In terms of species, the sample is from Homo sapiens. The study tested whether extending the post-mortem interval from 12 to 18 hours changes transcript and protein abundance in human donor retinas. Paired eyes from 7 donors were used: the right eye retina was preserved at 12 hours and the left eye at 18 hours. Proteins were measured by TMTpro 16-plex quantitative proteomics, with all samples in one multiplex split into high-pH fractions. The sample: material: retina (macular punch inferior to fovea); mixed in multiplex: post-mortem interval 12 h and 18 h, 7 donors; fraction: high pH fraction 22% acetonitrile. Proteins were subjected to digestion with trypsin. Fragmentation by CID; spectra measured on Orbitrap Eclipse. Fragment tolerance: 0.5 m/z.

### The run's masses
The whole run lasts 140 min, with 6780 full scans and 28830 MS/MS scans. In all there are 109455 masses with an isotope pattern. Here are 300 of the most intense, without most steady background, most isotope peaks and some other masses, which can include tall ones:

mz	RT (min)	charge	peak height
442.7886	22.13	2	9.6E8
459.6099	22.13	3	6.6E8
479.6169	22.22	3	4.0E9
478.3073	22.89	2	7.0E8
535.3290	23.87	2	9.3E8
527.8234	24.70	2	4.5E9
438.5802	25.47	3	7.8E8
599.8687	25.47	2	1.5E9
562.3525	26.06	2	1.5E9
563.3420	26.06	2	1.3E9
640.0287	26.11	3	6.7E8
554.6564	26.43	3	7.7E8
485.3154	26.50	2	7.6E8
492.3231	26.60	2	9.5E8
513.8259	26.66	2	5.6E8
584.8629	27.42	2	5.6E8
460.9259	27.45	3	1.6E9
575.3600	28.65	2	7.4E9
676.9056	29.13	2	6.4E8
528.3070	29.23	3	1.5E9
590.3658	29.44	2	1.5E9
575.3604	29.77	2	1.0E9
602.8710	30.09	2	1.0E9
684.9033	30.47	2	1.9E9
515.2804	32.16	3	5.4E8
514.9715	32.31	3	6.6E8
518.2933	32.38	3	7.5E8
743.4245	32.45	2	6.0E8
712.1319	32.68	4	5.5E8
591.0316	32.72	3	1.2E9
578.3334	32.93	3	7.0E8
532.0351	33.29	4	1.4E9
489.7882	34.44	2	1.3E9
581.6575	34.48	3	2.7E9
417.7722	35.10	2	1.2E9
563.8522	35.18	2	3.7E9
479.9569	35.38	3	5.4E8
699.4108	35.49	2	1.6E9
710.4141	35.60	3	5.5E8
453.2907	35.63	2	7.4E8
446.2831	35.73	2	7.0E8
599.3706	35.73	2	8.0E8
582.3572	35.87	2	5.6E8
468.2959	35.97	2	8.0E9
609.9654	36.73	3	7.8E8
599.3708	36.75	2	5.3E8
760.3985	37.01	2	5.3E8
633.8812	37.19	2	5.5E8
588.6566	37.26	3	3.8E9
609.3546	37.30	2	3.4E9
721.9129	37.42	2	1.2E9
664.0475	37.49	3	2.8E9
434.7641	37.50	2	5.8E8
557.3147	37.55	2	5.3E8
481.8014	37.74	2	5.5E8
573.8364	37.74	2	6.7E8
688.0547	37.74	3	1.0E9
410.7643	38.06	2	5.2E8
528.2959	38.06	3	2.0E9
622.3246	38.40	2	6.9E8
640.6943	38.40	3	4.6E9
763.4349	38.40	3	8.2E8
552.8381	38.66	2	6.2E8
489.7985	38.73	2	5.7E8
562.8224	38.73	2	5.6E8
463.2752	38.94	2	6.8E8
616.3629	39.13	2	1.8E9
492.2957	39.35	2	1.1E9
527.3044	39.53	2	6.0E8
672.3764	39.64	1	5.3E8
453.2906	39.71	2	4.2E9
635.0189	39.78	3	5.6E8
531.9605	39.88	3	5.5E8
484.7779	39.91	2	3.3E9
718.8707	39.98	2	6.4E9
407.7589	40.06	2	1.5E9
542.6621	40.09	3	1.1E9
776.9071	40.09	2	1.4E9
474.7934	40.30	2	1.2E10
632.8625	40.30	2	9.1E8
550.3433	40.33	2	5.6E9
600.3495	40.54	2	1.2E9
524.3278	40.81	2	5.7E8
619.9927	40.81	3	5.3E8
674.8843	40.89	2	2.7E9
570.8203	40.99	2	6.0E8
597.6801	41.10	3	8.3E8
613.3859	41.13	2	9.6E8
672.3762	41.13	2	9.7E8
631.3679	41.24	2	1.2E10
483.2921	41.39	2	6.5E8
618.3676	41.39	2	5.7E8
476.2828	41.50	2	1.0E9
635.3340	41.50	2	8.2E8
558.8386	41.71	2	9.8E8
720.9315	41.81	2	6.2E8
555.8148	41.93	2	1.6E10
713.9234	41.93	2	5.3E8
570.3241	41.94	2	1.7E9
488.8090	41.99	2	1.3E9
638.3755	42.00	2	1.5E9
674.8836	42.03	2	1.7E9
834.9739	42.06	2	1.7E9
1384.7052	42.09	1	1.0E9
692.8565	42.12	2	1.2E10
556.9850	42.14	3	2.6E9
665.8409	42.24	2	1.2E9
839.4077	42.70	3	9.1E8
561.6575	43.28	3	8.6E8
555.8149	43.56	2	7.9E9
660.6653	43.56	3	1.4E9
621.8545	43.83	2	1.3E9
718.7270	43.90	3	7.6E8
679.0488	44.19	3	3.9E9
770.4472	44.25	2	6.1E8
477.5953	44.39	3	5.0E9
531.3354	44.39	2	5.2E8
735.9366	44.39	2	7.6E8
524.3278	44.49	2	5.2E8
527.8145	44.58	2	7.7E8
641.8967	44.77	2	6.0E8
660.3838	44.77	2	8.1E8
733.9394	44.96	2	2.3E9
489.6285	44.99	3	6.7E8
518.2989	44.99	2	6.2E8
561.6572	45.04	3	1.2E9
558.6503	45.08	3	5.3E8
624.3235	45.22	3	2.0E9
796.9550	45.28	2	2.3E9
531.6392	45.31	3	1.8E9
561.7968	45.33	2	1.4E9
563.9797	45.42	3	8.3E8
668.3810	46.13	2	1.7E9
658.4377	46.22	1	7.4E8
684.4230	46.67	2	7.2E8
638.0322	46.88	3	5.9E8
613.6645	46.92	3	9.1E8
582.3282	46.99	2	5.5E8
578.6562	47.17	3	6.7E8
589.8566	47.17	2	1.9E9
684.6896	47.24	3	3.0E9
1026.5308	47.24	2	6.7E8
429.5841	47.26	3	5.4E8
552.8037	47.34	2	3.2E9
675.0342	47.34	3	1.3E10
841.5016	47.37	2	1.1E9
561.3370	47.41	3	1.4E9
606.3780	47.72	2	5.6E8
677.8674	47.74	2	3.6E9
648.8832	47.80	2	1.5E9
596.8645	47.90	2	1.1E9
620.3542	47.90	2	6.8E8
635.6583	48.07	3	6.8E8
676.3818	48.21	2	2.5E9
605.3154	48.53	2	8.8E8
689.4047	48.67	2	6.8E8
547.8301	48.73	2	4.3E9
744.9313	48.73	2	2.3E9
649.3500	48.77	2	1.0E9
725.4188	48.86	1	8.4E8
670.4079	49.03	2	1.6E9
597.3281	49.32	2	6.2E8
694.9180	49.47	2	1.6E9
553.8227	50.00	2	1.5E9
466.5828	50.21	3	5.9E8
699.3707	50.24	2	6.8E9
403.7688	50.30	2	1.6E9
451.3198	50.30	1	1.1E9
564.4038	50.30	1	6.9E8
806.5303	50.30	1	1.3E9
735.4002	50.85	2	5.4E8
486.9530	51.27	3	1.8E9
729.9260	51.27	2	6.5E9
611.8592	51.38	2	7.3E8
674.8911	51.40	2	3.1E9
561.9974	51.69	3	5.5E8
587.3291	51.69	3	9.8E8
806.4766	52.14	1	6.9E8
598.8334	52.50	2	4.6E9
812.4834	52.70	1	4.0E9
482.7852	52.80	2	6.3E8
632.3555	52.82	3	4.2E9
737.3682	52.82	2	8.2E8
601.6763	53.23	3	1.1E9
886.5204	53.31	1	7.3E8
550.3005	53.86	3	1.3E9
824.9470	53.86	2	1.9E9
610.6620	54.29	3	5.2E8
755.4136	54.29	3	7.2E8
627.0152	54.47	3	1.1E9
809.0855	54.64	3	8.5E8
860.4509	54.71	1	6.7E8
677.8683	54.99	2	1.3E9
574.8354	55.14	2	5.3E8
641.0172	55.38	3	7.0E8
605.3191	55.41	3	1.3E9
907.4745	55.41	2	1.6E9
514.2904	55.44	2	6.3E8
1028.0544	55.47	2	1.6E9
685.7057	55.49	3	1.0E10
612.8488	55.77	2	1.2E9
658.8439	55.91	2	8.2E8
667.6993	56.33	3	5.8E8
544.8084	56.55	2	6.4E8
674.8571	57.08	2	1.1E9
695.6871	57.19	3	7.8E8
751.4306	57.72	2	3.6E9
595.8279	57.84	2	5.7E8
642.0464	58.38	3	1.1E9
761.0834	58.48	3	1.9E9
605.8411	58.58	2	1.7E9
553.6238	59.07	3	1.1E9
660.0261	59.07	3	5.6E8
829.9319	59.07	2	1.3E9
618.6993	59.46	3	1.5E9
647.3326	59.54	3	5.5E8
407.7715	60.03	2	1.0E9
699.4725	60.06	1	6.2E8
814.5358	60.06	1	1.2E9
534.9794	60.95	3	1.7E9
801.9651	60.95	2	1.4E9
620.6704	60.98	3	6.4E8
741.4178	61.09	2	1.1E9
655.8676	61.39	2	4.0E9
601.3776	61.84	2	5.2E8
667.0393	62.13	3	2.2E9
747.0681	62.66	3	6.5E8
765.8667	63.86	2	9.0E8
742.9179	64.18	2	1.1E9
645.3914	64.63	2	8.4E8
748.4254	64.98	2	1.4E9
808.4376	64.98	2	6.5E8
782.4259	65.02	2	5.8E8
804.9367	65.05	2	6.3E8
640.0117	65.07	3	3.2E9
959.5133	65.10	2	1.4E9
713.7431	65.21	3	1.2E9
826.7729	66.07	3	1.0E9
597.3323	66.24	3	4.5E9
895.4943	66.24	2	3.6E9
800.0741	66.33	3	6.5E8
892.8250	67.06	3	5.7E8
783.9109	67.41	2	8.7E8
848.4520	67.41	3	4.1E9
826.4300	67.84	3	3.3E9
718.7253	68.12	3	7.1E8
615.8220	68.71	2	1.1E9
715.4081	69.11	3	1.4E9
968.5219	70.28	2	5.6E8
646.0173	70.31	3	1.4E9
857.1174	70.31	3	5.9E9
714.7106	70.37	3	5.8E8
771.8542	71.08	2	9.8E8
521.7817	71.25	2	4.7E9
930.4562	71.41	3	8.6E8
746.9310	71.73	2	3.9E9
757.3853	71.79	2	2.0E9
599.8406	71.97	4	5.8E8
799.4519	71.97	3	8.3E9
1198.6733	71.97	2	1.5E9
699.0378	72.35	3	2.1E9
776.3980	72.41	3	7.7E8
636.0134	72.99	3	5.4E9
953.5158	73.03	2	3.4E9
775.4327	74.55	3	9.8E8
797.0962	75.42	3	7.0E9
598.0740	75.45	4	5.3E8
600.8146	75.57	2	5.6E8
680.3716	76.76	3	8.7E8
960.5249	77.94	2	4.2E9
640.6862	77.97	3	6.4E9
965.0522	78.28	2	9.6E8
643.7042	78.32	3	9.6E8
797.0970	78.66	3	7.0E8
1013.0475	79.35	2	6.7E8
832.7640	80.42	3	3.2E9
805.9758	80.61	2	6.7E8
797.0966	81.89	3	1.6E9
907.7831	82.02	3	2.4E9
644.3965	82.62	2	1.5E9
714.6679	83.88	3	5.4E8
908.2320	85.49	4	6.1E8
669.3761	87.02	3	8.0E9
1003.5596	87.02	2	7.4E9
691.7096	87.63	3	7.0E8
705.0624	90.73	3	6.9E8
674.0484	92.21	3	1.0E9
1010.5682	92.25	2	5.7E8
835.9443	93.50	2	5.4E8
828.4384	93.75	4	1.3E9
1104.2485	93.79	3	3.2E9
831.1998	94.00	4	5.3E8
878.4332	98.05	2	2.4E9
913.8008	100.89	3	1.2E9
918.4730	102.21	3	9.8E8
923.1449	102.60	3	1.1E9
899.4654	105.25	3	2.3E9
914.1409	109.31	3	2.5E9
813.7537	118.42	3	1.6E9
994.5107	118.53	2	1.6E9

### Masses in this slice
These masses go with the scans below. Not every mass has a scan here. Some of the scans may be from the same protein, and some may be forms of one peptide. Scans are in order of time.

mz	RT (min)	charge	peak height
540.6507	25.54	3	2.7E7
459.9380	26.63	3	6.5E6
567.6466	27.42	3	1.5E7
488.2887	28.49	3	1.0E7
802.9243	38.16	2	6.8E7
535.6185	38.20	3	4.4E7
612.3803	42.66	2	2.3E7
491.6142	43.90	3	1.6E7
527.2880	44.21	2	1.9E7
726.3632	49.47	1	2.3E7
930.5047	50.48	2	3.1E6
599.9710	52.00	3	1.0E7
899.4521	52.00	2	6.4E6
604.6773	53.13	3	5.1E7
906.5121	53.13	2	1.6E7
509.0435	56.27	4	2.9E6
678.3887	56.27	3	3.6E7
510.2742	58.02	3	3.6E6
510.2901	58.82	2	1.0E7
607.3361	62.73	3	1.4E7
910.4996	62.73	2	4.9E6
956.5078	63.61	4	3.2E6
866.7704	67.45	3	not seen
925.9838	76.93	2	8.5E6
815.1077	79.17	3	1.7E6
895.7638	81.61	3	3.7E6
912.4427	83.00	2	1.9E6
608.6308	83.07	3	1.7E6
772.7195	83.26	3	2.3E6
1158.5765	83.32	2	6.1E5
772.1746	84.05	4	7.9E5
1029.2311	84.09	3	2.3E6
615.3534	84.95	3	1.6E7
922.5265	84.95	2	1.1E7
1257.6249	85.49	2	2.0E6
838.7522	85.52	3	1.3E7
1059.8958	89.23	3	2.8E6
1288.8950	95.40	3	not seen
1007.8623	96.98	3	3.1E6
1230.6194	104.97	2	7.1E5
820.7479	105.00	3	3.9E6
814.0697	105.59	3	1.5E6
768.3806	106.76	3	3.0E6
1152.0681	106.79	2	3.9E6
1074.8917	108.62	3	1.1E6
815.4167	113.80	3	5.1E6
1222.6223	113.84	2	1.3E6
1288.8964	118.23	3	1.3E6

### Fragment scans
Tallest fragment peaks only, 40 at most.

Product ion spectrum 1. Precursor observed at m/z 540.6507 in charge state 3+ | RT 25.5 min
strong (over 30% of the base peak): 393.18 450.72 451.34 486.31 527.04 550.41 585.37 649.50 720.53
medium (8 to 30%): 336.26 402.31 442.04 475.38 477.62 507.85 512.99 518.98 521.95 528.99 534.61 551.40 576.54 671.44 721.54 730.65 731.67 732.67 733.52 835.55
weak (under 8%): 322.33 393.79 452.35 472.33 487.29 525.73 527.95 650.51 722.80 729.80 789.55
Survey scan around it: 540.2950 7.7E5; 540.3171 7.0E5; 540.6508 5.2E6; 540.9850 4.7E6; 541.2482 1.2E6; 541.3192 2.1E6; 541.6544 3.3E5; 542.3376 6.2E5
Labelled peaks:
ion	m/z
y1	451.34
y2	550.41
y3	649.50
y4	720.53
y5	835.55
y6^2	475.38
b3	671.44
b3^2	336.26
b4^2	393.18
b5^2	450.72
b6^2	486.31
b8^2	585.37
b7-H2O^2	527.04
b8-H2O^2	576.54
y1+i	452.35
y2+i	551.40
y3+i	650.51
y4+i	721.54
Putative peptide: (tmtpro)-QTHNN(deam)AVVK(tmtpro)
Estimated probability: 0.85
Also possible: (tmtpro)-QTHN(deam)NAVVK(tmtpro), 0.10
The peaks do not settle the modification site.
From: Hexokinase-1 (HK1, P19367)

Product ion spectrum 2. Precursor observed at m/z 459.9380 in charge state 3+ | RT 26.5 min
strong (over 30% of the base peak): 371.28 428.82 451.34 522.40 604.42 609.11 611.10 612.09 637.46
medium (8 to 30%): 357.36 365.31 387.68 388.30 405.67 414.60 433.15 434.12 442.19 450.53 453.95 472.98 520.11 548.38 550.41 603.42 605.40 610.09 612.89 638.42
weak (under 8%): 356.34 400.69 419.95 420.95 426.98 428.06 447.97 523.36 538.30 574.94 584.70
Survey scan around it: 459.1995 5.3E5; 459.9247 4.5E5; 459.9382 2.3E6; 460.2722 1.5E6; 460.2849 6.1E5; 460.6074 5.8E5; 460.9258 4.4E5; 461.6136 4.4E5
Labelled peaks:
ion	m/z
y1	451.34
y2	522.40
y3	637.46
y4^2	387.68
y6^2	472.98
b3	604.42
b4^2	371.28
b5^2	428.82
y2+i	523.36
b3+i	605.40
y3+i	638.42
Putative peptide: (tmtpro)-EGLHN(deam)AK(tmtpro)
Estimated probability: 0.98
Also possible: n/a
From: Hexokinase-1 (HK1, P19367)

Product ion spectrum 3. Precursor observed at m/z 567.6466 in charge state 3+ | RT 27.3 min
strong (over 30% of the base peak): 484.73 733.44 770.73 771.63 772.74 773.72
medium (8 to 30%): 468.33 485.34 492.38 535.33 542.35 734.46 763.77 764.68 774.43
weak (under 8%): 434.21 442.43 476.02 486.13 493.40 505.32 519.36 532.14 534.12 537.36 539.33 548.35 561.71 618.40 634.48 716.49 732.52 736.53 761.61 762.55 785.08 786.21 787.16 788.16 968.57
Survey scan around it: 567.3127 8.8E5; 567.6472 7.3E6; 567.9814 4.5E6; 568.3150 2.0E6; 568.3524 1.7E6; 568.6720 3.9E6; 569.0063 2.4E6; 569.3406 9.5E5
Labelled peaks:
ion	m/z
y5	968.57
y5^2	484.73
y6^2	542.35
y8^2	634.48
b1	434.21
b2	505.32
b3	618.40
b4	733.44
b8^2	763.77
b4+i	734.46
Putative peptide: (tmtpro)-EALN(deam)SC(cam)NK(tmtpro)R
Estimated probability: 0.98
Also possible: n/a
From: Nucleolin (NCL, P19338)

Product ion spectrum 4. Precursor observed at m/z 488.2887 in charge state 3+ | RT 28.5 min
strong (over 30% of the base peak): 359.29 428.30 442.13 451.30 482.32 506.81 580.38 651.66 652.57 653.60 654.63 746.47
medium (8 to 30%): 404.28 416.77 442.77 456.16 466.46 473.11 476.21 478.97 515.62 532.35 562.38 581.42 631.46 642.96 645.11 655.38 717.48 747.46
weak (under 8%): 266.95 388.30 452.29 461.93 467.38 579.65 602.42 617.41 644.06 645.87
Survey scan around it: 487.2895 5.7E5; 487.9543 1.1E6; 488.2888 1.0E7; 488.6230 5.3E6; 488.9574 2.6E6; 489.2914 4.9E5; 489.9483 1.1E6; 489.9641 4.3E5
Labelled peaks:
ion	m/z
y1	451.30
y2	580.38
y3	717.48
y3^2	359.29
y4^2	416.77
y5^2	466.46
b1	404.28
b2	532.35
b3	631.46
b4	746.47
b5^2	442.13
b6^2	506.81
y2-H2O	562.38
precursor-H2O^3	482.32
y1+i	452.29
y2+i	581.42
b4+i	747.46
Putative peptide: (tmtpro)-VQVN(deam)HEK(tmtpro)
Estimated probability: 0.99
Also possible: n/a
From: Hexokinase-1 (HK1, P19367)

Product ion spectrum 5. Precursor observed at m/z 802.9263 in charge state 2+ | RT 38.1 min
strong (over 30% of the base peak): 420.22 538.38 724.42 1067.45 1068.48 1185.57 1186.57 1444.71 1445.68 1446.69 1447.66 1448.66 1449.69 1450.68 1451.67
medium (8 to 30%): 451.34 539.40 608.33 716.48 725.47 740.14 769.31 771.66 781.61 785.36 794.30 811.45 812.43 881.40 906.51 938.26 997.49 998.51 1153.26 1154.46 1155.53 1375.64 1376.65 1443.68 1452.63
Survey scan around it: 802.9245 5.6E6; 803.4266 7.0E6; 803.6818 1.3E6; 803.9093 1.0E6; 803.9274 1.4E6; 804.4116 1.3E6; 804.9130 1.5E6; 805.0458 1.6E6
Labelled peaks:
ion	m/z
y1	451.34
y2	538.38
y4	724.42
y5	811.45
y6	997.49
y8	1185.57
b1	420.22
b3	608.33
b5	881.40
b7	1067.45
y2+i	539.40
y4+i	725.47
y8+i	1186.57
Putative peptide: (tmtpro)-N(deam)STWSGESK(tmtpro)
Estimated probability: 0.99
Also possible: n/a
From: Nucleolin (NCL, P19338)

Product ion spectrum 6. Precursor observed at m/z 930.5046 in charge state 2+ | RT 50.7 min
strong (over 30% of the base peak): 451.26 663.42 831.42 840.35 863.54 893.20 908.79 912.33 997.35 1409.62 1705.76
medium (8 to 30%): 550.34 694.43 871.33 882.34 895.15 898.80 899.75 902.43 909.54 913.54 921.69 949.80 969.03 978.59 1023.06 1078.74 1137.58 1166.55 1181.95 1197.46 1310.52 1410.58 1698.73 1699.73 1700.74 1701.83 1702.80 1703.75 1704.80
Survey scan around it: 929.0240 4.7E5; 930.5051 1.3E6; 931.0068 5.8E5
Labelled peaks:
ion	m/z
y1	451.26
y2	550.34
y3	663.42
y5	863.54
y6	978.59
b5	882.34
b6	997.35
b8	1197.46
b9	1310.52
b10	1409.62
precursor-H2O^2	921.69
b10+i	1410.58
Putative peptide: (tmtpro)-NSTC(cam)DDSILVK(tmtpro)
Estimated probability: 0.99
Also possible: n/a
From: Hexokinase-1 (HK1, P19367)

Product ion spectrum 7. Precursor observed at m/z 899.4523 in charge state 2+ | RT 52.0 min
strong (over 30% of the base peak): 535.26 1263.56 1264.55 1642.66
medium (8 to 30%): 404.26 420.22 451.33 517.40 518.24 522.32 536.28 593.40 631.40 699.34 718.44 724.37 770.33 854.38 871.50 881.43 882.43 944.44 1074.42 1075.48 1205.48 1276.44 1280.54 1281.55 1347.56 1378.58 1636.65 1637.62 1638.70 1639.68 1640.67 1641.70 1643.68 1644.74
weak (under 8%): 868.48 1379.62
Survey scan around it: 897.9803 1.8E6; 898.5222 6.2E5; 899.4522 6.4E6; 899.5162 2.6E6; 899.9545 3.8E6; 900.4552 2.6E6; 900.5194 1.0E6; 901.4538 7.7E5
Labelled peaks:
ion	m/z
y1	451.33
y2	522.32
y3	593.40
y4	724.37
y6	944.44
y7	1075.48
y9	1263.56
y10	1378.58
b1	420.22
b2	535.26
b5	854.38
b7	1074.42
b8	1205.48
b9	1276.44
b10	1347.56
b2-NH3	518.24
b2+i	536.28
y9+i	1264.55
y10+i	1379.62
Putative peptide: (tmtpro)-DN(deam)STMGYMAAK(tmtpro)
Estimated probability: 0.98
Also possible: n/a
From: Heat shock protein HSP 90-alpha (HSP90AA1, P07900)

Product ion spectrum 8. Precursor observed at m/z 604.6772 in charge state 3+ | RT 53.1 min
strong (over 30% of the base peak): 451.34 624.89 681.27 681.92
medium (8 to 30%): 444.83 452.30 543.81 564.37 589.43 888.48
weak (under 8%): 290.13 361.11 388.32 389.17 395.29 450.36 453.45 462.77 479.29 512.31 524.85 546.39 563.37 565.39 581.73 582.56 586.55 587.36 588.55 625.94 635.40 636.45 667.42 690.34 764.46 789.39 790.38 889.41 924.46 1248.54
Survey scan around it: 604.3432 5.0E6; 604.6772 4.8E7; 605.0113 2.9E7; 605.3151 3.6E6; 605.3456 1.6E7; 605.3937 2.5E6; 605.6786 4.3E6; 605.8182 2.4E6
Labelled peaks:
ion	m/z
y1	451.34
y2	564.37
y3	635.40
y4	764.46
y5	924.46
y5^2	462.77
b5	789.39
b5^2	395.29
b6	888.48
b6^2	444.83
b7^2	524.85
b8^2	589.43
b9	1248.54
b9^2	624.89
b10^2	681.27
y2-H2O	546.39
y1+i	452.30
y2+i	565.39
y3+i	636.45
b5+i	790.38
b6+i	889.41
Putative peptide: (tmtpro)-QAGEVVC(cam)EAIK(tmtpro)
Estimated probability: 0.99
Also possible: n/a
From: Inositol monophosphatase 1 (IMPA1, P29218)

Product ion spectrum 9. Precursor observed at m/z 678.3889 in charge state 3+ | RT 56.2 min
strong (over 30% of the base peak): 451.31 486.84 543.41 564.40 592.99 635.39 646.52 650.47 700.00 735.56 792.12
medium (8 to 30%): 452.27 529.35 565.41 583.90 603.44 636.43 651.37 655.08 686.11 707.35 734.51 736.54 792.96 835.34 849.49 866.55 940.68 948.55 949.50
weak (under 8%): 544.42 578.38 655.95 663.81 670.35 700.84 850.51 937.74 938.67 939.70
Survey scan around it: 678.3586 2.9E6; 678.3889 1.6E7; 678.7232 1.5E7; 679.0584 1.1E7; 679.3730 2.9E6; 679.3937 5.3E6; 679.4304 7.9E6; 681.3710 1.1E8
Labelled peaks:
ion	m/z
y1	451.31
y2	564.40
y3	635.39
y4	734.51
y5	849.49
y6	948.55
y9^2	663.81
b4	707.35
b5	835.34
b6^2	486.84
b7^2	543.41
b8^2	592.99
b9^2	650.47
b10^2	700.00
b11^2	735.56
b12^2	792.12
b8-H2O^2	583.90
y1+i	452.27
y2+i	565.41
y3+i	636.43
y5+i	850.51
y6+i	949.50
Putative peptide: (tmtpro)-DATDQHIVDVALK(tmtpro)
Estimated probability: 0.99
Also possible: n/a
From: Collagen alpha-2(IX) chain (COL9A2, Q14055)

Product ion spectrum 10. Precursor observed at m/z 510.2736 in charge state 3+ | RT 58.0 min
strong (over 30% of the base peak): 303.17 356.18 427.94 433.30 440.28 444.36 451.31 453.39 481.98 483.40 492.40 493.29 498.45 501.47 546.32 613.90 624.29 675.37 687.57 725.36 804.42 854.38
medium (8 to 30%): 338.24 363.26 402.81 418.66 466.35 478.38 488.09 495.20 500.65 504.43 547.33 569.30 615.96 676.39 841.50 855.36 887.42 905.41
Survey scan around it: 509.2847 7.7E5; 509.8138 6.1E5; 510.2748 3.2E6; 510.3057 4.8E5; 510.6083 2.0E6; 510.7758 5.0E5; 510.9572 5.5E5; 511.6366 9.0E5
Labelled peaks:
ion	m/z
y2	303.17
y3	440.28
y5	624.29
y6	725.36
y6^2	363.26
y7	854.38
y7^2	427.94
y8^2	492.40
b1	433.30
b2	546.32
b3	675.37
b3^2	338.24
b4	804.42
b4^2	402.81
b5	905.41
b5^2	453.39
b8^2	613.90
b9^2	687.57
y7-H2O^2	418.66
b5-H2O	887.42
b5-H2O^2	444.36
precursor-H2O^3	504.43
b2+i	547.33
b3+i	676.39
y7+i	855.36
Putative peptide: (tmtpro)-QIEETLAHFH
Estimated probability: 0.99
Also possible: n/a
From: Hexokinase-1 (HK1, P19367)

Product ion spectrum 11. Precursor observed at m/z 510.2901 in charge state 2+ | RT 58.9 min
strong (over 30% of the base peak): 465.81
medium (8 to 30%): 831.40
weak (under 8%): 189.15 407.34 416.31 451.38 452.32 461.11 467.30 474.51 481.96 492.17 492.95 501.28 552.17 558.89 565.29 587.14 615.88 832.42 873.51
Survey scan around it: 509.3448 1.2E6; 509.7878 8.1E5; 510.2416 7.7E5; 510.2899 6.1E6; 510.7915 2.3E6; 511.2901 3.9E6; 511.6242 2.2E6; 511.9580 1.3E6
Labelled peaks: nothing assigned
Putative peptide: unassigned

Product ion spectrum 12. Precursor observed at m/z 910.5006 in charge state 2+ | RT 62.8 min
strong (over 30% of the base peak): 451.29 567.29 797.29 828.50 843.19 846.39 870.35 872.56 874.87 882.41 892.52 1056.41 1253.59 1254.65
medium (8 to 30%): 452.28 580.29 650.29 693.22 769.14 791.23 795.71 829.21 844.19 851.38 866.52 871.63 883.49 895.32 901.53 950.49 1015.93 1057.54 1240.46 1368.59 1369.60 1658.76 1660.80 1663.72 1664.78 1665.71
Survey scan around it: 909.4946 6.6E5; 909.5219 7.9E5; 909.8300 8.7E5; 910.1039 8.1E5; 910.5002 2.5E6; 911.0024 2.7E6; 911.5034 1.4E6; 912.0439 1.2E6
Labelled peaks:
ion	m/z
y1	451.29
y2	580.29
y3	693.22
y5	851.38
y6	950.49
y9	1253.59
y10	1368.59
b2	567.29
b5	870.35
b7	1056.41
b9	1240.46
b10	1369.60
b3-H2O	650.29
precursor-H2O^2	901.53
b7+i	1057.54
y9+i	1254.65
Putative peptide: (tmtpro)-FN(deam)TSDVSAIEK(tmtpro)
Estimated probability: 0.99
Also possible: n/a
From: Hexokinase-1 (HK1, P19367)

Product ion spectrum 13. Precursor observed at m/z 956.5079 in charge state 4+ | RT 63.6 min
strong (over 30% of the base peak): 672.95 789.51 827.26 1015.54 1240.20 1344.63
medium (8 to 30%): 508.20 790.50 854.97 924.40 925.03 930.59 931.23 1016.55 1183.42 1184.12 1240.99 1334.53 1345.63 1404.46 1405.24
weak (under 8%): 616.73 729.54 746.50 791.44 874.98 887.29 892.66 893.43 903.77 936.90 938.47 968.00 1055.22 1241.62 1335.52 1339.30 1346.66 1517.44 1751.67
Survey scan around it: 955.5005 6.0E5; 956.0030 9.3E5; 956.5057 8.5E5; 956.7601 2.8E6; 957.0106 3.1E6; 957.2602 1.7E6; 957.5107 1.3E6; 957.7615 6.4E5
Labelled peaks:
ion	m/z
y6	1015.54
y6^2	508.20
y9	1344.63
y9^2	672.95
y10^2	729.54
b10^2	874.98
b11^2	924.40
b12^2	968.00
b14^2	1055.22
b16^2	1183.42
b17^2	1240.20
b19^2	1339.30
b20^2	1404.46
b22^2	1517.44
y13-H2O^2	892.66
y6+i	1016.55
y9+i	1345.63
Putative peptide: (tmtpro)-K(tmtpro)EEPEPETEAVSSSQEIPTMPQPIEK(tmtpro)
Estimated probability: 0.90
Also possible: n/a
From: Zinc finger MYND domain-containing protein 11 (ZMYND11, Q15326)

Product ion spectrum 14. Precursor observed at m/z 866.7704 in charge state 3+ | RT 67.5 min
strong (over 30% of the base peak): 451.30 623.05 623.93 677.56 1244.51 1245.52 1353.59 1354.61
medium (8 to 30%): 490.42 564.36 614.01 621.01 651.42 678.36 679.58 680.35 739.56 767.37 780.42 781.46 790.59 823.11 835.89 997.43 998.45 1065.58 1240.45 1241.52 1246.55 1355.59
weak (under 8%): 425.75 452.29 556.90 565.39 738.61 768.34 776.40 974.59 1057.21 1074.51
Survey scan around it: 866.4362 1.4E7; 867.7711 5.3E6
Labelled peaks: nothing assigned
Putative peptide: no peptide assigned

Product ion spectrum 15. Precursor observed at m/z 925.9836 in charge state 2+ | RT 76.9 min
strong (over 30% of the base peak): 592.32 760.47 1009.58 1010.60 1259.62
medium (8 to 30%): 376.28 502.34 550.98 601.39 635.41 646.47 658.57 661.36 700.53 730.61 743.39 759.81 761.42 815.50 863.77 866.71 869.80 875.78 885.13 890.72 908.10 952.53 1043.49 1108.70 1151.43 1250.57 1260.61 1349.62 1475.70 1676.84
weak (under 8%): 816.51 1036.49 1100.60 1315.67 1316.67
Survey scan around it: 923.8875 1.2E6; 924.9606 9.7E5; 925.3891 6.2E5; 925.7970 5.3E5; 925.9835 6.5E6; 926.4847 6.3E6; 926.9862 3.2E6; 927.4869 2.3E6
Labelled peaks:
ion	m/z
y4	502.34
y5	601.39
y6	700.53
y7	815.50
y8	952.53
y9	1009.58
y10	1108.70
y11	1259.62
y13	1475.70
b1	376.28
b3	592.32
b4	743.39
b7	1036.49
b8	1151.43
b9	1250.57
b10	1349.62
b13	1676.84
y7+i	816.51
y9+i	1010.60
y11+i	1260.61
Putative peptide: (tmtpro)-ATDC(triox)VGHDVVTLLR
Estimated probability: 0.90
Also possible: n/a
From: Hexokinase-1 (HK1, P19367)

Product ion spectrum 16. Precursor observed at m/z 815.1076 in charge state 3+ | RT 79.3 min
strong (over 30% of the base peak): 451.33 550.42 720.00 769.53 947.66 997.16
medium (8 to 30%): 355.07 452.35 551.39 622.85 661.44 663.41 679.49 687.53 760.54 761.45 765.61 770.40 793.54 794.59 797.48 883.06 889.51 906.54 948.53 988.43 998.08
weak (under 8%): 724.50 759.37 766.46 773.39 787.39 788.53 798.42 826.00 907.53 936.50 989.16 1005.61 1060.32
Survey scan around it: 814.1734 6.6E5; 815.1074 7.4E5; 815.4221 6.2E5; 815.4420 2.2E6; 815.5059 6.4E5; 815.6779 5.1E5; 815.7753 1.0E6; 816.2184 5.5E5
Labelled peaks:
ion	m/z
y1	451.33
y2	550.42
y3	679.49
y4	793.54
y5	906.54
b8^2	663.41
b9^2	720.00
b10^2	769.53
b11^2	826.00
b12^2	883.06
b13^2	947.66
b14^2	997.16
y3-H2O	661.44
y5-NH3	889.51
b10-H2O^2	760.54
y1+i	452.35
y2+i	551.39
y4+i	794.59
y5+i	907.53
Putative peptide: (tmtpro)-EEM(ox)LQMQDIVLNEVK(tmtpro)
Estimated probability: 0.50
Also possible: (tmtpro)-EEMLQM(ox)QDIVLNEVK(tmtpro), 0.35
The peaks do not settle the modification site.
From: DNA polymerase beta (POLB, P06746)

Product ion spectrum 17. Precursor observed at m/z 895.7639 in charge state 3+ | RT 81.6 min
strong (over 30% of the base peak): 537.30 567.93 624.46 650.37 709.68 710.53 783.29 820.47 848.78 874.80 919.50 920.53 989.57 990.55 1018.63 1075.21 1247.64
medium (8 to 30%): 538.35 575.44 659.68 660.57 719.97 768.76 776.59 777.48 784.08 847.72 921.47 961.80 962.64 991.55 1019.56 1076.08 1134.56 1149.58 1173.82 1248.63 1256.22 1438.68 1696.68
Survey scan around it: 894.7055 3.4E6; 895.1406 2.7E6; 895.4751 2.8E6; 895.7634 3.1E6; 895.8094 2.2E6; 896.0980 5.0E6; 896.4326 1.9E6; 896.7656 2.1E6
Labelled peaks:
ion	m/z
y5	537.30
y6	650.37
y9	989.57
y10	1149.58
y10^2	575.44
y12	1438.68
y12^2	719.97
y13^2	776.59
b4	820.47
b7	1134.56
b7^2	567.93
b8	1247.64
b8^2	624.46
b10^2	768.76
b11	1696.68
b11^2	848.78
b13^2	961.80
b14^2	1018.63
b15^2	1075.21
b19^2	1256.22
b18-H2O^2	1173.82
y5+i	538.35
y9+i	990.55
b8+i	1248.63
Putative peptide: (tmtpro)-C(cam)NQIANELC(cam)EC(cam)PELLGSAFR
Estimated probability: 0.90
Also possible: n/a
From: Glutamate--cysteine ligase catalytic subunit (GCLC, P48506)

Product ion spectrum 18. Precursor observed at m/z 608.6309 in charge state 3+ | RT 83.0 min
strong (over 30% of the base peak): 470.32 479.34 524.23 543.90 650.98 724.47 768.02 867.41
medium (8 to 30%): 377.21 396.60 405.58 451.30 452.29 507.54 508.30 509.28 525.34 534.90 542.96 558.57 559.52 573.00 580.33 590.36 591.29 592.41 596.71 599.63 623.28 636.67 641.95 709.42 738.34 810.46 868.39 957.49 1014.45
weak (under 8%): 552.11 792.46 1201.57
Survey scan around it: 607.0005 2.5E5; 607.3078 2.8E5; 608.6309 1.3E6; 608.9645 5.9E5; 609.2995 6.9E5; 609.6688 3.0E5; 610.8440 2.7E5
Labelled peaks:
ion	m/z
y3	377.21
y4	524.23
y5	623.28
y6	738.34
y7	867.41
y8	1014.45
y9^2	558.57
b2	580.33
b3	709.42
b4	810.46
b5	957.49
b5^2	479.34
b6^2	543.90
b7	1201.57
b8^2	650.98
b9^2	724.47
b10^2	768.02
b4-H2O	792.46
b6-H2O^2	534.90
b7-H2O^2	592.41
b8-H2O^2	641.95
y4+i	525.34
y7+i	868.39
Putative peptide: (tmtpro)-FQETFEDVFSDR
Estimated probability: 0.99
Also possible: n/a
From: Tartrate-resistant acid phosphatase type 5 (ACP5, P13686)

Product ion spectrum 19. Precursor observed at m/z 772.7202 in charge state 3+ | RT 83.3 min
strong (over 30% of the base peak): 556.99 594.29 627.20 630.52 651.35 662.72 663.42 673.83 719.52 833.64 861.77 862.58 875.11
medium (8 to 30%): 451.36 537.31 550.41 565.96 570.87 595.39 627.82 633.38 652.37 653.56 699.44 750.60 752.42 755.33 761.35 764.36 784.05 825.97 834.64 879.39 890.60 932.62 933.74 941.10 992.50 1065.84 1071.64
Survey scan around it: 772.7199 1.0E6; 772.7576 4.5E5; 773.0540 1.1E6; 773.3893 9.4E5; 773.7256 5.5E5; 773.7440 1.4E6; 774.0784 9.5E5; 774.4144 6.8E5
Labelled peaks:
ion	m/z
y4	537.31
y5	594.29
y6	651.35
y7	764.36
y8	879.39
y9	992.50
b9^2	627.20
b11^2	719.52
b13^2	833.64
b14^2	861.77
b15^2	890.60
b16^2	941.10
b18^2	1071.64
y6-H2O	633.38
a3	550.41
b10^2 or y12^2	662.72
y5+i	595.39
y6+i	652.37
Putative peptide: (tmtpro)-DGTENGDFLALDLGGTNFR
Estimated probability: 0.90
Also possible: n/a
From: Hexokinase-1 (HK1, P19367)

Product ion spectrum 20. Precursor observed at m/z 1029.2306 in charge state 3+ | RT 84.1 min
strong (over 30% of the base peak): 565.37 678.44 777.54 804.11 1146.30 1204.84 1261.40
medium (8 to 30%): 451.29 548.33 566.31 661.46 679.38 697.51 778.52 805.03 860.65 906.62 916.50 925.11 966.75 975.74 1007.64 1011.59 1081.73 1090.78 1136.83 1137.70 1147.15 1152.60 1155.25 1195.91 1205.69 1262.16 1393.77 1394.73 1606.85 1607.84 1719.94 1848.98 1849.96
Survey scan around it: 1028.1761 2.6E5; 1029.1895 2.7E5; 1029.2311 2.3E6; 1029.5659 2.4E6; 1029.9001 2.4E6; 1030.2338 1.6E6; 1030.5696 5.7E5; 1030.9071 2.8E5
Labelled peaks:
ion	m/z
y1	451.29
y2	565.37
y3	678.44
y4	777.54
y5	906.62
y6	1007.64
y7	1136.83
b8	1152.60
b10	1393.77
b10^2	697.51
b12	1606.85
b12^2	804.11
b13	1719.94
b13^2	860.65
b14	1848.98
b14^2	925.11
b15^2	975.74
b17^2	1090.78
b18^2	1155.25
b19^2	1204.84
b20^2	1261.40
y2-NH3	548.33
y3-NH3	661.46
b15-H2O^2	966.75
b17-H2O^2	1081.73
b18-H2O^2	1146.30
b19-H2O^2	1195.91
y2+i	566.31
y3+i	679.38
y4+i	778.52
y7+i	1137.70
b10+i	1394.73
b12+i	1607.84
b14+i	1849.96
Putative peptide: (tmtpro)-LTQTSSTEQLNVLETETEVLNK(tmtpro)
Estimated probability: 0.99
Also possible: n/a
From: WD repeat-containing protein 44 (WDR44, Q5JSH3)

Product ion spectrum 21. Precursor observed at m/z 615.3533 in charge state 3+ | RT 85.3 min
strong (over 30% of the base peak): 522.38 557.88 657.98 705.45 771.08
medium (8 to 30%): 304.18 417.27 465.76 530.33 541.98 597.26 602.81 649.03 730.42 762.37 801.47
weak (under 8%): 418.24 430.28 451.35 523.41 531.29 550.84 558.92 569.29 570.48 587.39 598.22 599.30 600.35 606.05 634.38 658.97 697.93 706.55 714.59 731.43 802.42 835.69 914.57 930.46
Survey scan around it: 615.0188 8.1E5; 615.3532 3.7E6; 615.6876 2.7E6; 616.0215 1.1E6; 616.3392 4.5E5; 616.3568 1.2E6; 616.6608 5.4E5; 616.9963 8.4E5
Labelled peaks:
ion	m/z
y2	304.18
y3	417.27
y4	530.33
y6	730.42
y7	801.47
y8	914.57
y10^2	541.98
y11^2	570.48
b3	634.38
b5	762.37
b7	930.46
b7^2	465.76
b8^2	522.38
b9^2	557.88
b11^2	657.98
b12^2	714.59
b13^2	771.08
b14^2	835.69
b11-H2O^2	649.03
b4 or b12-H2O^2	705.45
y3+i	418.24
y4+i	531.29
y6+i	731.43
y7+i	802.42
Putative peptide: (tmtpro)-EEAAGPALALSLIER
Estimated probability: 0.99
Also possible: n/a
From: 1-phosphatidylinositol 4,5-bisphosphate phosphodiesterase delta-1 (PLCD1, P51178)

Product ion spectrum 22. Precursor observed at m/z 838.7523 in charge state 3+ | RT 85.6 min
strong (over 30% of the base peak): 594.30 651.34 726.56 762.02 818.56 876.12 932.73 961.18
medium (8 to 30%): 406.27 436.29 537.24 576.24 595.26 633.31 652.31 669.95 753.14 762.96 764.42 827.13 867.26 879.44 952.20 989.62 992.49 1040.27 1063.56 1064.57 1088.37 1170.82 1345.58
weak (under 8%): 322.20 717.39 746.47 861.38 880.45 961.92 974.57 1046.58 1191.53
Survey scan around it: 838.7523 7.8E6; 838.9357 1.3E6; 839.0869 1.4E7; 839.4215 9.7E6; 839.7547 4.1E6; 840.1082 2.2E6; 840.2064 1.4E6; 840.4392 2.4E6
Compared with scan 19, the neutral mass is about 198.10 Da heavier. Recurring here: that scan's y4, y5, y6, y7, y8 and y9. Moved by the same mass, divided by the ion's charge: scan 19's b9^2 to 726.56 (b11^2 here), b11^2 to 818.56 (b13^2 here), b13^2 to 932.73 (b15^2 here), b14^2 to 961.18 (b16^2 here), b15^2 to 989.62 (b17^2 here).
Labelled peaks:
ion	m/z
y2	322.20
y3	436.29
y4	537.24
y5	594.30
y6	651.34
y7	764.42
y8	879.44
y9	992.49
y10	1063.56
b1	406.27
b9	1191.53
b10^2	669.95
b11^2	726.56
b12^2	762.02
b13^2	818.56
b14^2	876.12
b15^2	932.73
b16^2	961.18
b17^2	989.62
b18^2	1040.27
b20^2	1170.82
y5-H2O	576.24
y6-H2O	633.31
y7-H2O	746.47
y9-H2O	974.57
b11-H2O^2	717.39
b12-H2O^2	753.14
b16-H2O^2	952.20
y5+i	595.26
y6+i	652.31
y8+i	880.45
y10+i	1064.57
Putative peptide: (tmtpro)-TPDGTENGDFLALDLGGTNFR
Estimated probability: 0.99
Also possible: n/a
From: Hexokinase-1 (HK1, P19367)

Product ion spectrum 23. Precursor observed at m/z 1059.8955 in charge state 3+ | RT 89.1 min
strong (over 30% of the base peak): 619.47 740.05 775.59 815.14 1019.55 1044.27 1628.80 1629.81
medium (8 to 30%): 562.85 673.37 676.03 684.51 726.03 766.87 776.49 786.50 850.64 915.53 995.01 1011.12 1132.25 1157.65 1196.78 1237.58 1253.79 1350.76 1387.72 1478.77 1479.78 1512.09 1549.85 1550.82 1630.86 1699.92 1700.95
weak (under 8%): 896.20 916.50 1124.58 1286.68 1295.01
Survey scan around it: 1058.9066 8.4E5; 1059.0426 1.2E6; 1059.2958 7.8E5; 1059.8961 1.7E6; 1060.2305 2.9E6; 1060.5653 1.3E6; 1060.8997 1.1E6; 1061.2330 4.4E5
Labelled peaks:
ion	m/z
y6	673.37
y7	786.50
y8	915.53
y10	1157.65
y11	1286.68
y12	1387.72
y14^2	766.87
y15	1628.80
y15^2	815.14
y16	1699.92
y16^2	850.64
b7	1124.58
b7^2	562.85
b8	1237.58
b8^2	619.47
b9	1350.76
b9^2	676.03
b10	1478.77
b10^2	740.05
b11	1549.85
b11^2	775.59
b14^2	896.20
b16^2	1011.12
b18^2	1132.25
b19^2	1196.78
y8+i	916.50
b10+i	1479.78
b11+i	1550.82
y15+i	1629.81
y16+i	1700.95
Putative peptide: (tmtpro)-RGDESQFLLQAPGSTELEELTVQVAR
Estimated probability: 0.99
Also possible: n/a
From: Cilia- and flagella-associated protein 298 (CFAP298, P57076)

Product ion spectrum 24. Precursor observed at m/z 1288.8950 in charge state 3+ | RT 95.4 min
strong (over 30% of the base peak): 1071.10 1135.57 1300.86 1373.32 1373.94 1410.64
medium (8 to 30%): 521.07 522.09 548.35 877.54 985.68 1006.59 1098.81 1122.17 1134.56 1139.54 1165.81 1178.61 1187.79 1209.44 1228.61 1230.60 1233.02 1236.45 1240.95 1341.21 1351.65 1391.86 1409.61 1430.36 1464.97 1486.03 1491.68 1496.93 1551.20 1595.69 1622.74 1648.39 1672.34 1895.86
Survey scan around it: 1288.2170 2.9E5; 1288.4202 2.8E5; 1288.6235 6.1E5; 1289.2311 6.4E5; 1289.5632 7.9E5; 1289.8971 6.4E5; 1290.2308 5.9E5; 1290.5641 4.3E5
Labelled peaks:
ion	m/z
y10	1134.56
y13	1409.61
y14	1595.69
y17^2	985.68
y19^2	1122.17
y20^2	1187.79
y25^2	1430.36
b5	877.54
b6	1006.59
b8	1178.61
b11	1491.68
b12	1622.74
b14	1895.86
b16^2	1071.10
b17^2	1135.57
b18^2	1228.61
y13+i	1410.64
Putative peptide: (tmtpro)-NVEMVEGDQGQMC(cam)INMEWGAFGDNGC(cam)LDDIR
Estimated probability: 0.90
Also possible: n/a
From: Hexokinase-1 (HK1, P19367)

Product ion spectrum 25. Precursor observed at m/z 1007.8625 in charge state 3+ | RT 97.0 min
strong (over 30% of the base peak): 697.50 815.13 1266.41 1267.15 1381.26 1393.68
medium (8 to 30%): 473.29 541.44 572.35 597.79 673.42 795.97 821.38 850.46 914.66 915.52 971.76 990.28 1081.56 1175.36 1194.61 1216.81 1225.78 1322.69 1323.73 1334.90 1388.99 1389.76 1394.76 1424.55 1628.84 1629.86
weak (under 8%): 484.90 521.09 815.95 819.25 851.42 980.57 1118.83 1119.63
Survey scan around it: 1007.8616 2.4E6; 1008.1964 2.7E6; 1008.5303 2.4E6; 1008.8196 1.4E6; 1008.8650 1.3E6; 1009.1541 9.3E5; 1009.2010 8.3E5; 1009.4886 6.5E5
Against scan 23, the neutral mass is about 156.10 Da lighter. Recurring here: scan 23's y6, y8, y15, y15^2 and y16^2. Shifted by that mass, divided by the ion's charge: that scan's b7^2 to 484.90 (b6^2 here), b8 to 1081.56 (b7 here), b8^2 to 541.44 (b7^2 here), b9 to 1194.61 (b8 here), b9^2 to 597.79 (b8^2 here).
Labelled peaks:
ion	m/z
y4	473.29
y5	572.35
y6	673.42
y8	915.52
y15	1628.84
y15^2	815.13
y16^2	850.46
y17^2	914.66
b5	821.38
b6^2	484.90
b7	1081.56
b7^2	541.44
b8	1194.61
b8^2	597.79
b9	1322.69
b10	1393.68
b10^2	697.50
b18^2	1118.83
b19^2	1175.36
b20^2	1225.78
b23^2	1388.99
b24^2	1424.55
b16-H2O^2	980.57
b20-H2O^2	1216.81
b21-H2O^2	1266.41
b9+i	1323.73
b10+i	1394.76
y15+i	1629.86
Putative peptide: (tmtpro)-GDESQFLLQAPGSTELEELTVQVAR
Estimated probability: 0.90
Also possible: n/a
From: Cilia- and flagella-associated protein 298 (CFAP298, P57076)

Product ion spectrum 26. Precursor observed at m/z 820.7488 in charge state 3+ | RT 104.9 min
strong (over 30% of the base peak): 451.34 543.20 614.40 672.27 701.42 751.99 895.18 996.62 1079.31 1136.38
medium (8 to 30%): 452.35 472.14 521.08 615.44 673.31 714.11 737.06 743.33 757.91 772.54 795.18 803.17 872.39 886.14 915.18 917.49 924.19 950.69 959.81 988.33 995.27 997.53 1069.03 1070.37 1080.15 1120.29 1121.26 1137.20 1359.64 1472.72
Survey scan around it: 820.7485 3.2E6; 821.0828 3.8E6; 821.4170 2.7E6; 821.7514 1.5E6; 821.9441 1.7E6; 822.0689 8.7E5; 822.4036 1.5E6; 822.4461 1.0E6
Labelled peaks:
ion	m/z
y1	451.34
y2	614.40
y3	701.42
y5	917.49
y11^2	795.18
y13^2	895.18
y14^2	959.81
y15^2	995.27
y17^2	1079.31
y18^2	1136.38
b4	472.14
b5	543.20
b6	672.27
b7	743.33
b8	872.39
b12	1359.64
b13	1472.72
b13^2	737.06
b14^2	772.54
b17^2	924.19
y13-H2O^2	886.14
y14-H2O^2	950.69
b17-H2O^2	915.18
b18-H2O^2	996.62
y1+i	452.35
y2+i	615.44
b6+i	673.31
Putative peptide: (ac)-M(ox)NPAAEAEFNILLATDSYK(tmtpro)
Estimated probability: 0.99
Also possible: n/a
From: Nicotinamide phosphoribosyltransferase (NAMPT, P43490)

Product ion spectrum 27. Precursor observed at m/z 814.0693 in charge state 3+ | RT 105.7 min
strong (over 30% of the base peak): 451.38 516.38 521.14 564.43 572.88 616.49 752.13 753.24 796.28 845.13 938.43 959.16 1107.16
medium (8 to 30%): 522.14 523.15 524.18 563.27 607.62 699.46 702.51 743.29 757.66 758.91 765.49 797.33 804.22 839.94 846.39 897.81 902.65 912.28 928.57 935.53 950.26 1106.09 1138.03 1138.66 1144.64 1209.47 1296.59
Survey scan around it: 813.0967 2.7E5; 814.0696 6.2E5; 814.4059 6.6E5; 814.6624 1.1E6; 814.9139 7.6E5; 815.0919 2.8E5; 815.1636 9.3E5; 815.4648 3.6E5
Labelled peaks:
ion	m/z
y4	524.18
y7	938.43
y10	1209.47
y11	1296.59
b6	846.39
b8^2	516.38
b9	1144.64
b10^2	616.49
b12^2	702.51
b14^2	845.13
b15^2	902.65
b16^2	959.16
b19^2	1138.03
b16-H2O^2	950.26
y6 or b13^2	752.13
Putative peptide: (tmtpro)-TIQGAANALSGDVWDIDNEF
Estimated probability: 0.90
Also possible: n/a
From: Transferrin receptor protein 1 (TFRC, P02786)

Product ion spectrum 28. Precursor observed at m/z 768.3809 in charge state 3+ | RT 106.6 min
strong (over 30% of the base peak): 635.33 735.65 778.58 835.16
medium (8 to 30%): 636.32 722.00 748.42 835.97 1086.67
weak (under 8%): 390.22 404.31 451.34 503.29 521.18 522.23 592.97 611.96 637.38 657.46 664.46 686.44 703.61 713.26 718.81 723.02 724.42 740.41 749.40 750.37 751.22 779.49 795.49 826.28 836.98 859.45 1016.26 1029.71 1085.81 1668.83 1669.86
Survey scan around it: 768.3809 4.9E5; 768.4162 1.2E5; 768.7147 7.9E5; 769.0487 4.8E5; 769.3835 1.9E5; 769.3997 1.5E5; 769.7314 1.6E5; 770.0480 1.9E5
Labelled peaks:
ion	m/z
y5	635.33
y6	748.42
b1	404.31
b3	664.46
b4	795.49
b8^2	657.46
b9^2	722.00
b10^2	778.58
b11	1668.83
b11^2	835.16
b14^2	1029.71
y4-NH3	521.18
y5+i	636.32
y6+i	749.40
b11+i	1669.86
Putative peptide: (tmtpro)-VFIMDNC(cam)EELIPEYLN
Estimated probability: 0.90
Also possible: n/a
From: Heat shock protein HSP 90-alpha (HSP90AA1, P07900)

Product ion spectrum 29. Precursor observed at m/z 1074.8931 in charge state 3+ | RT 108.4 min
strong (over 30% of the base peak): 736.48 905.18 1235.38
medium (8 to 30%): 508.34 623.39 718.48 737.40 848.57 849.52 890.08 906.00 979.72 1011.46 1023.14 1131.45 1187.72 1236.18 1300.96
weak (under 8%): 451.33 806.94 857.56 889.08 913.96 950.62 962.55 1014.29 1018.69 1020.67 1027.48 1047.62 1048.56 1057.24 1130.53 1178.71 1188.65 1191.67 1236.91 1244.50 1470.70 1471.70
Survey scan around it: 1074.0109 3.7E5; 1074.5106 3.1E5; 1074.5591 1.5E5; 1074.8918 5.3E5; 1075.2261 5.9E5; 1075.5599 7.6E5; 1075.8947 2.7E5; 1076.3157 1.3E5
Labelled peaks:
ion	m/z
y1	451.33
y2	508.34
y3	623.39
y4	736.48
y5	849.52
y6	950.62
y8	1178.71
b9	1191.67
b12^2	806.94
b13^2	857.56
b14^2	913.96
b15^2	979.72
b16^2	1023.14
b19^2	1187.72
b21^2	1300.96
y4-H2O	718.48
y7-H2O	1047.62
b13-H2O^2	848.57
b14-H2O^2	905.18
b20-H2O^2	1235.38
y4+i	737.40
Putative peptide: (tmtpro)-AQN(deam)STELAAEEYTLMSIDTIIN(deam)GK(tmtpro)
Estimated probability: 0.70
Also possible: (tmtpro)-AQ(deam)NSTELAAEEYTLMSIDTIIN(deam)GK(tmtpro), 0.10; another sequence or form, 0.20
The peaks do not settle the modification site.
From: Glutamate--cysteine ligase catalytic subunit (GCLC, P48506), if the peptide is right

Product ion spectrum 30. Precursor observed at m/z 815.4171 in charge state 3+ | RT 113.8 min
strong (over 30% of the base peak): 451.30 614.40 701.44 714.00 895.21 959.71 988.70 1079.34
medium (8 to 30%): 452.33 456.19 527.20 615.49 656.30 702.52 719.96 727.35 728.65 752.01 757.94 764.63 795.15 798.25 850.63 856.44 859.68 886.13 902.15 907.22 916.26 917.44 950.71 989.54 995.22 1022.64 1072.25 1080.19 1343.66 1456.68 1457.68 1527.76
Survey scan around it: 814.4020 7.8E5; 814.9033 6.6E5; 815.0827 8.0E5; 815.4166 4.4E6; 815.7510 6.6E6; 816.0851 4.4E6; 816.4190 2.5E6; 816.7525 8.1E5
Against scan 26, this peptide measures about 16.00 Da lighter. The peaks in common include scan 26's y2, y3, y5, y11^2, y13^2, y14^2, y15^2 and y17^2. Moved by the same mass: that scan's b4 to 456.19, b5 to 527.20, b6 to 656.30, b7 to 727.35, b8 to 856.44.
Labelled peaks:
ion	m/z
y1	451.30
y2	614.40
y3	701.44
y5	917.44
y11^2	795.15
y12^2	859.68
y13^2	895.21
y14^2	959.71
y15^2	995.22
y17^2	1079.34
b4	456.19
b5	527.20
b6	656.30
b7	727.35
b8	856.44
b12	1343.66
b13	1456.68
b14	1527.76
b14^2	764.63
b17^2	916.26
y12-H2O^2	850.63
y13-H2O^2	886.13
y14-H2O^2	950.71
b13-H2O^2	719.96
b17-H2O^2	907.22
b18-H2O^2 or y6	988.70
y1+i	452.33
y2+i	615.49
y3+i	702.52
b13+i	1457.68
Putative peptide: (ac)-MNPAAEAEFNILLATDSYK(tmtpro)
Estimated probability: 0.99
Also possible: n/a
From: Nicotinamide phosphoribosyltransferase (NAMPT, P43490)

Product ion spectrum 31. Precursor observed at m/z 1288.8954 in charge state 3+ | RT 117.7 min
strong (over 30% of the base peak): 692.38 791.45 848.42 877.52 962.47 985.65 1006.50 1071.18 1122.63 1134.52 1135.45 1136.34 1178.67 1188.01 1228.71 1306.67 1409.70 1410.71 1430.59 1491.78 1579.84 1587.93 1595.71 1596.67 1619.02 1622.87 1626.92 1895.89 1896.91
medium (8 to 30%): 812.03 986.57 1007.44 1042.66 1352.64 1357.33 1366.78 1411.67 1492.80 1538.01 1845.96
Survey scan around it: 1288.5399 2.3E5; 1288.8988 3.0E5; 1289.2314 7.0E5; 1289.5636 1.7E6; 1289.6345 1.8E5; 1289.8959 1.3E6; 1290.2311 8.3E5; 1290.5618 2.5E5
The same precursor as scan 24, but 22 min later. Recurring here: scan 24's b14, b16^2, b17^2, b18^2, y10, y13, y14 and y17^2.
Labelled peaks:
ion	m/z
y6	791.45
y7	848.42
y8	962.47
y10	1134.52
y12	1352.64
y13	1409.70
y14	1595.71
y17^2	985.65
b5	877.52
b6	1006.50
b8	1178.67
b9	1306.67
b11	1491.78
b12	1622.87
b12^2	812.03
b14	1895.89
b16^2	1071.18
b17^2	1135.45
b18^2	1228.71
b25^2	1538.01
b30^2	1845.96
b21-H2O^2	1357.33
b6+i	1007.44
b11+i	1492.80
y14+i	1596.67
b14+i	1896.91
Putative peptide: (tmtpro)-NVEMVEGDQGQMC(cam)INMEWGAFGDNGC(cam)LDDIR
Estimated probability: 0.90
Also possible: n/a
From: Hexokinase-1 (HK1, P19367)

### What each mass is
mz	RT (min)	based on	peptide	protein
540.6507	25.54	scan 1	(tmtpro)-QTHNN(deam)AVVK(tmtpro) (site uncertain)	HK1
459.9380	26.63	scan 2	(tmtpro)-EGLHN(deam)AK(tmtpro)	HK1
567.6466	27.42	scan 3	(tmtpro)-EALN(deam)SC(cam)NK(tmtpro)R	NCL
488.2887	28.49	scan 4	(tmtpro)-VQVN(deam)HEK(tmtpro)	HK1
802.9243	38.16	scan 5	(tmtpro)-N(deam)STWSGESK(tmtpro)	NCL
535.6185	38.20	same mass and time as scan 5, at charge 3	(tmtpro)-N(deam)STWSGESK(tmtpro)	NCL
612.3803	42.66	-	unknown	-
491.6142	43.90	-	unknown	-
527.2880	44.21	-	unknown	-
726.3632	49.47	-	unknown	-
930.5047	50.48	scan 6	(tmtpro)-NSTC(cam)DDSILVK(tmtpro)	HK1
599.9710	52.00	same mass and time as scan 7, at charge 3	(tmtpro)-DN(deam)STMGYMAAK(tmtpro)	HSP90AA1
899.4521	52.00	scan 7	(tmtpro)-DN(deam)STMGYMAAK(tmtpro)	HSP90AA1
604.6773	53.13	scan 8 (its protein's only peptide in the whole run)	(tmtpro)-QAGEVVC(cam)EAIK(tmtpro)	IMPA1 (rests on one peptide)
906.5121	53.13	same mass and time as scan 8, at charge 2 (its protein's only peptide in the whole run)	(tmtpro)-QAGEVVC(cam)EAIK(tmtpro)	IMPA1 (rests on one peptide)
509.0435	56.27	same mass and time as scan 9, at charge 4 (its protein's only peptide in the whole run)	(tmtpro)-DATDQHIVDVALK(tmtpro)	COL9A2 (rests on one peptide)
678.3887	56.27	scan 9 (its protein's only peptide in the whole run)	(tmtpro)-DATDQHIVDVALK(tmtpro)	COL9A2 (rests on one peptide)
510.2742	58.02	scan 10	(tmtpro)-QIEETLAHFH	HK1
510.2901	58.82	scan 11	unknown	-
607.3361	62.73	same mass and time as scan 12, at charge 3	(tmtpro)-FN(deam)TSDVSAIEK(tmtpro)	HK1
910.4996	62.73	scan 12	(tmtpro)-FN(deam)TSDVSAIEK(tmtpro)	HK1
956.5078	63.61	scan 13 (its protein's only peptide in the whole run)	(tmtpro)-K(tmtpro)EEPEPETEAVSSSQEIPTMPQPIEK(tmtpro)	ZMYND11 (rests on one peptide)
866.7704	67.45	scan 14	unknown	-
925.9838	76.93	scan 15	(tmtpro)-ATDC(triox)VGHDVVTLLR	HK1
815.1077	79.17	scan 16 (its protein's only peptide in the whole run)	(tmtpro)-EEM(ox)LQMQDIVLNEVK(tmtpro) (site uncertain)	POLB (rests on one peptide)
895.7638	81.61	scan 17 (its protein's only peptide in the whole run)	(tmtpro)-C(cam)NQIANELC(cam)EC(cam)PELLGSAFR	GCLC (rests on one peptide)
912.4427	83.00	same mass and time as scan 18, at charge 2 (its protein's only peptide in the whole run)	(tmtpro)-FQETFEDVFSDR	ACP5 (rests on one peptide)
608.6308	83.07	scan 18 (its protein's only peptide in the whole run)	(tmtpro)-FQETFEDVFSDR	ACP5 (rests on one peptide)
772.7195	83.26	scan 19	(tmtpro)-DGTENGDFLALDLGGTNFR	HK1
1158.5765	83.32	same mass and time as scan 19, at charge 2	(tmtpro)-DGTENGDFLALDLGGTNFR	HK1
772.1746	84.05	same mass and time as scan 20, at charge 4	(tmtpro)-LTQTSSTEQLNVLETETEVLNK(tmtpro)	WDR44
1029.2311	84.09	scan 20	(tmtpro)-LTQTSSTEQLNVLETETEVLNK(tmtpro)	WDR44
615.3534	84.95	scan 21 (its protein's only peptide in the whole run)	(tmtpro)-EEAAGPALALSLIER	PLCD1 (rests on one peptide)
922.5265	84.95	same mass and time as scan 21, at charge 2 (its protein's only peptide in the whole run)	(tmtpro)-EEAAGPALALSLIER	PLCD1 (rests on one peptide)
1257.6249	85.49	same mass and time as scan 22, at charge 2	(tmtpro)-TPDGTENGDFLALDLGGTNFR	HK1
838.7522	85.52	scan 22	(tmtpro)-TPDGTENGDFLALDLGGTNFR	HK1
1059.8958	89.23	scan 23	(tmtpro)-RGDESQFLLQAPGSTELEELTVQVAR	CFAP298
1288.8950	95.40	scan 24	(tmtpro)-NVEMVEGDQGQMC(cam)INMEWGAFGDNGC(cam)LDDIR	HK1
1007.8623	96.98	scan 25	(tmtpro)-GDESQFLLQAPGSTELEELTVQVAR	CFAP298
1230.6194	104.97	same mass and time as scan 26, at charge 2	(ac)-M(ox)NPAAEAEFNILLATDSYK(tmtpro)	NAMPT
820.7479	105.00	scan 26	(ac)-M(ox)NPAAEAEFNILLATDSYK(tmtpro)	NAMPT
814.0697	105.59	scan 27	(tmtpro)-TIQGAANALSGDVWDIDNEF	TFRC
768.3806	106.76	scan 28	(tmtpro)-VFIMDNC(cam)EELIPEYLN	HSP90AA1
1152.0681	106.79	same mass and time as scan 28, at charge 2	(tmtpro)-VFIMDNC(cam)EELIPEYLN	HSP90AA1
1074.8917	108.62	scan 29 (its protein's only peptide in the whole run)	(tmtpro)-AQN(deam)STELAAEEYTLMSIDTIIN(deam)GK(tmtpro) (uncertain)	GCLC, if the peptide is right (rests on one peptide)
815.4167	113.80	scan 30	(ac)-MNPAAEAEFNILLATDSYK(tmtpro)	NAMPT
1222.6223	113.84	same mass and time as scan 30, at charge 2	(ac)-MNPAAEAEFNILLATDSYK(tmtpro)	NAMPT
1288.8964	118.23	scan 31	(tmtpro)-NVEMVEGDQGQMC(cam)INMEWGAFGDNGC(cam)LDDIR	HK1

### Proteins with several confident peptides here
- Scans 1, 2, 4, 6, 10, 12, 15, 19, 22, 24 and 31: 10 peptides of Hexokinase-1 (HK1, P19367). These scans cover residues 95-101, 334-344, 347-353, 469-478, 502-510, 519-539, 625-638, 692-722 and 810-820 of its 917 residues.
- Scans 3 and 5: 2 peptides of Nucleolin (NCL, P19338). These scans cover residues 478-486 and 538-546 of its 710 residues.
- Scans 7 and 28: 2 peptides of Heat shock protein HSP 90-alpha (HSP90AA1, P07900). These scans cover residues 368-383 and 621-631 of its 732 residues.
- Scans 23 and 25: 2 peptides of Cilia- and flagella-associated protein 298 (CFAP298, P57076). These scans cover residues 8-33 of its 290 residues.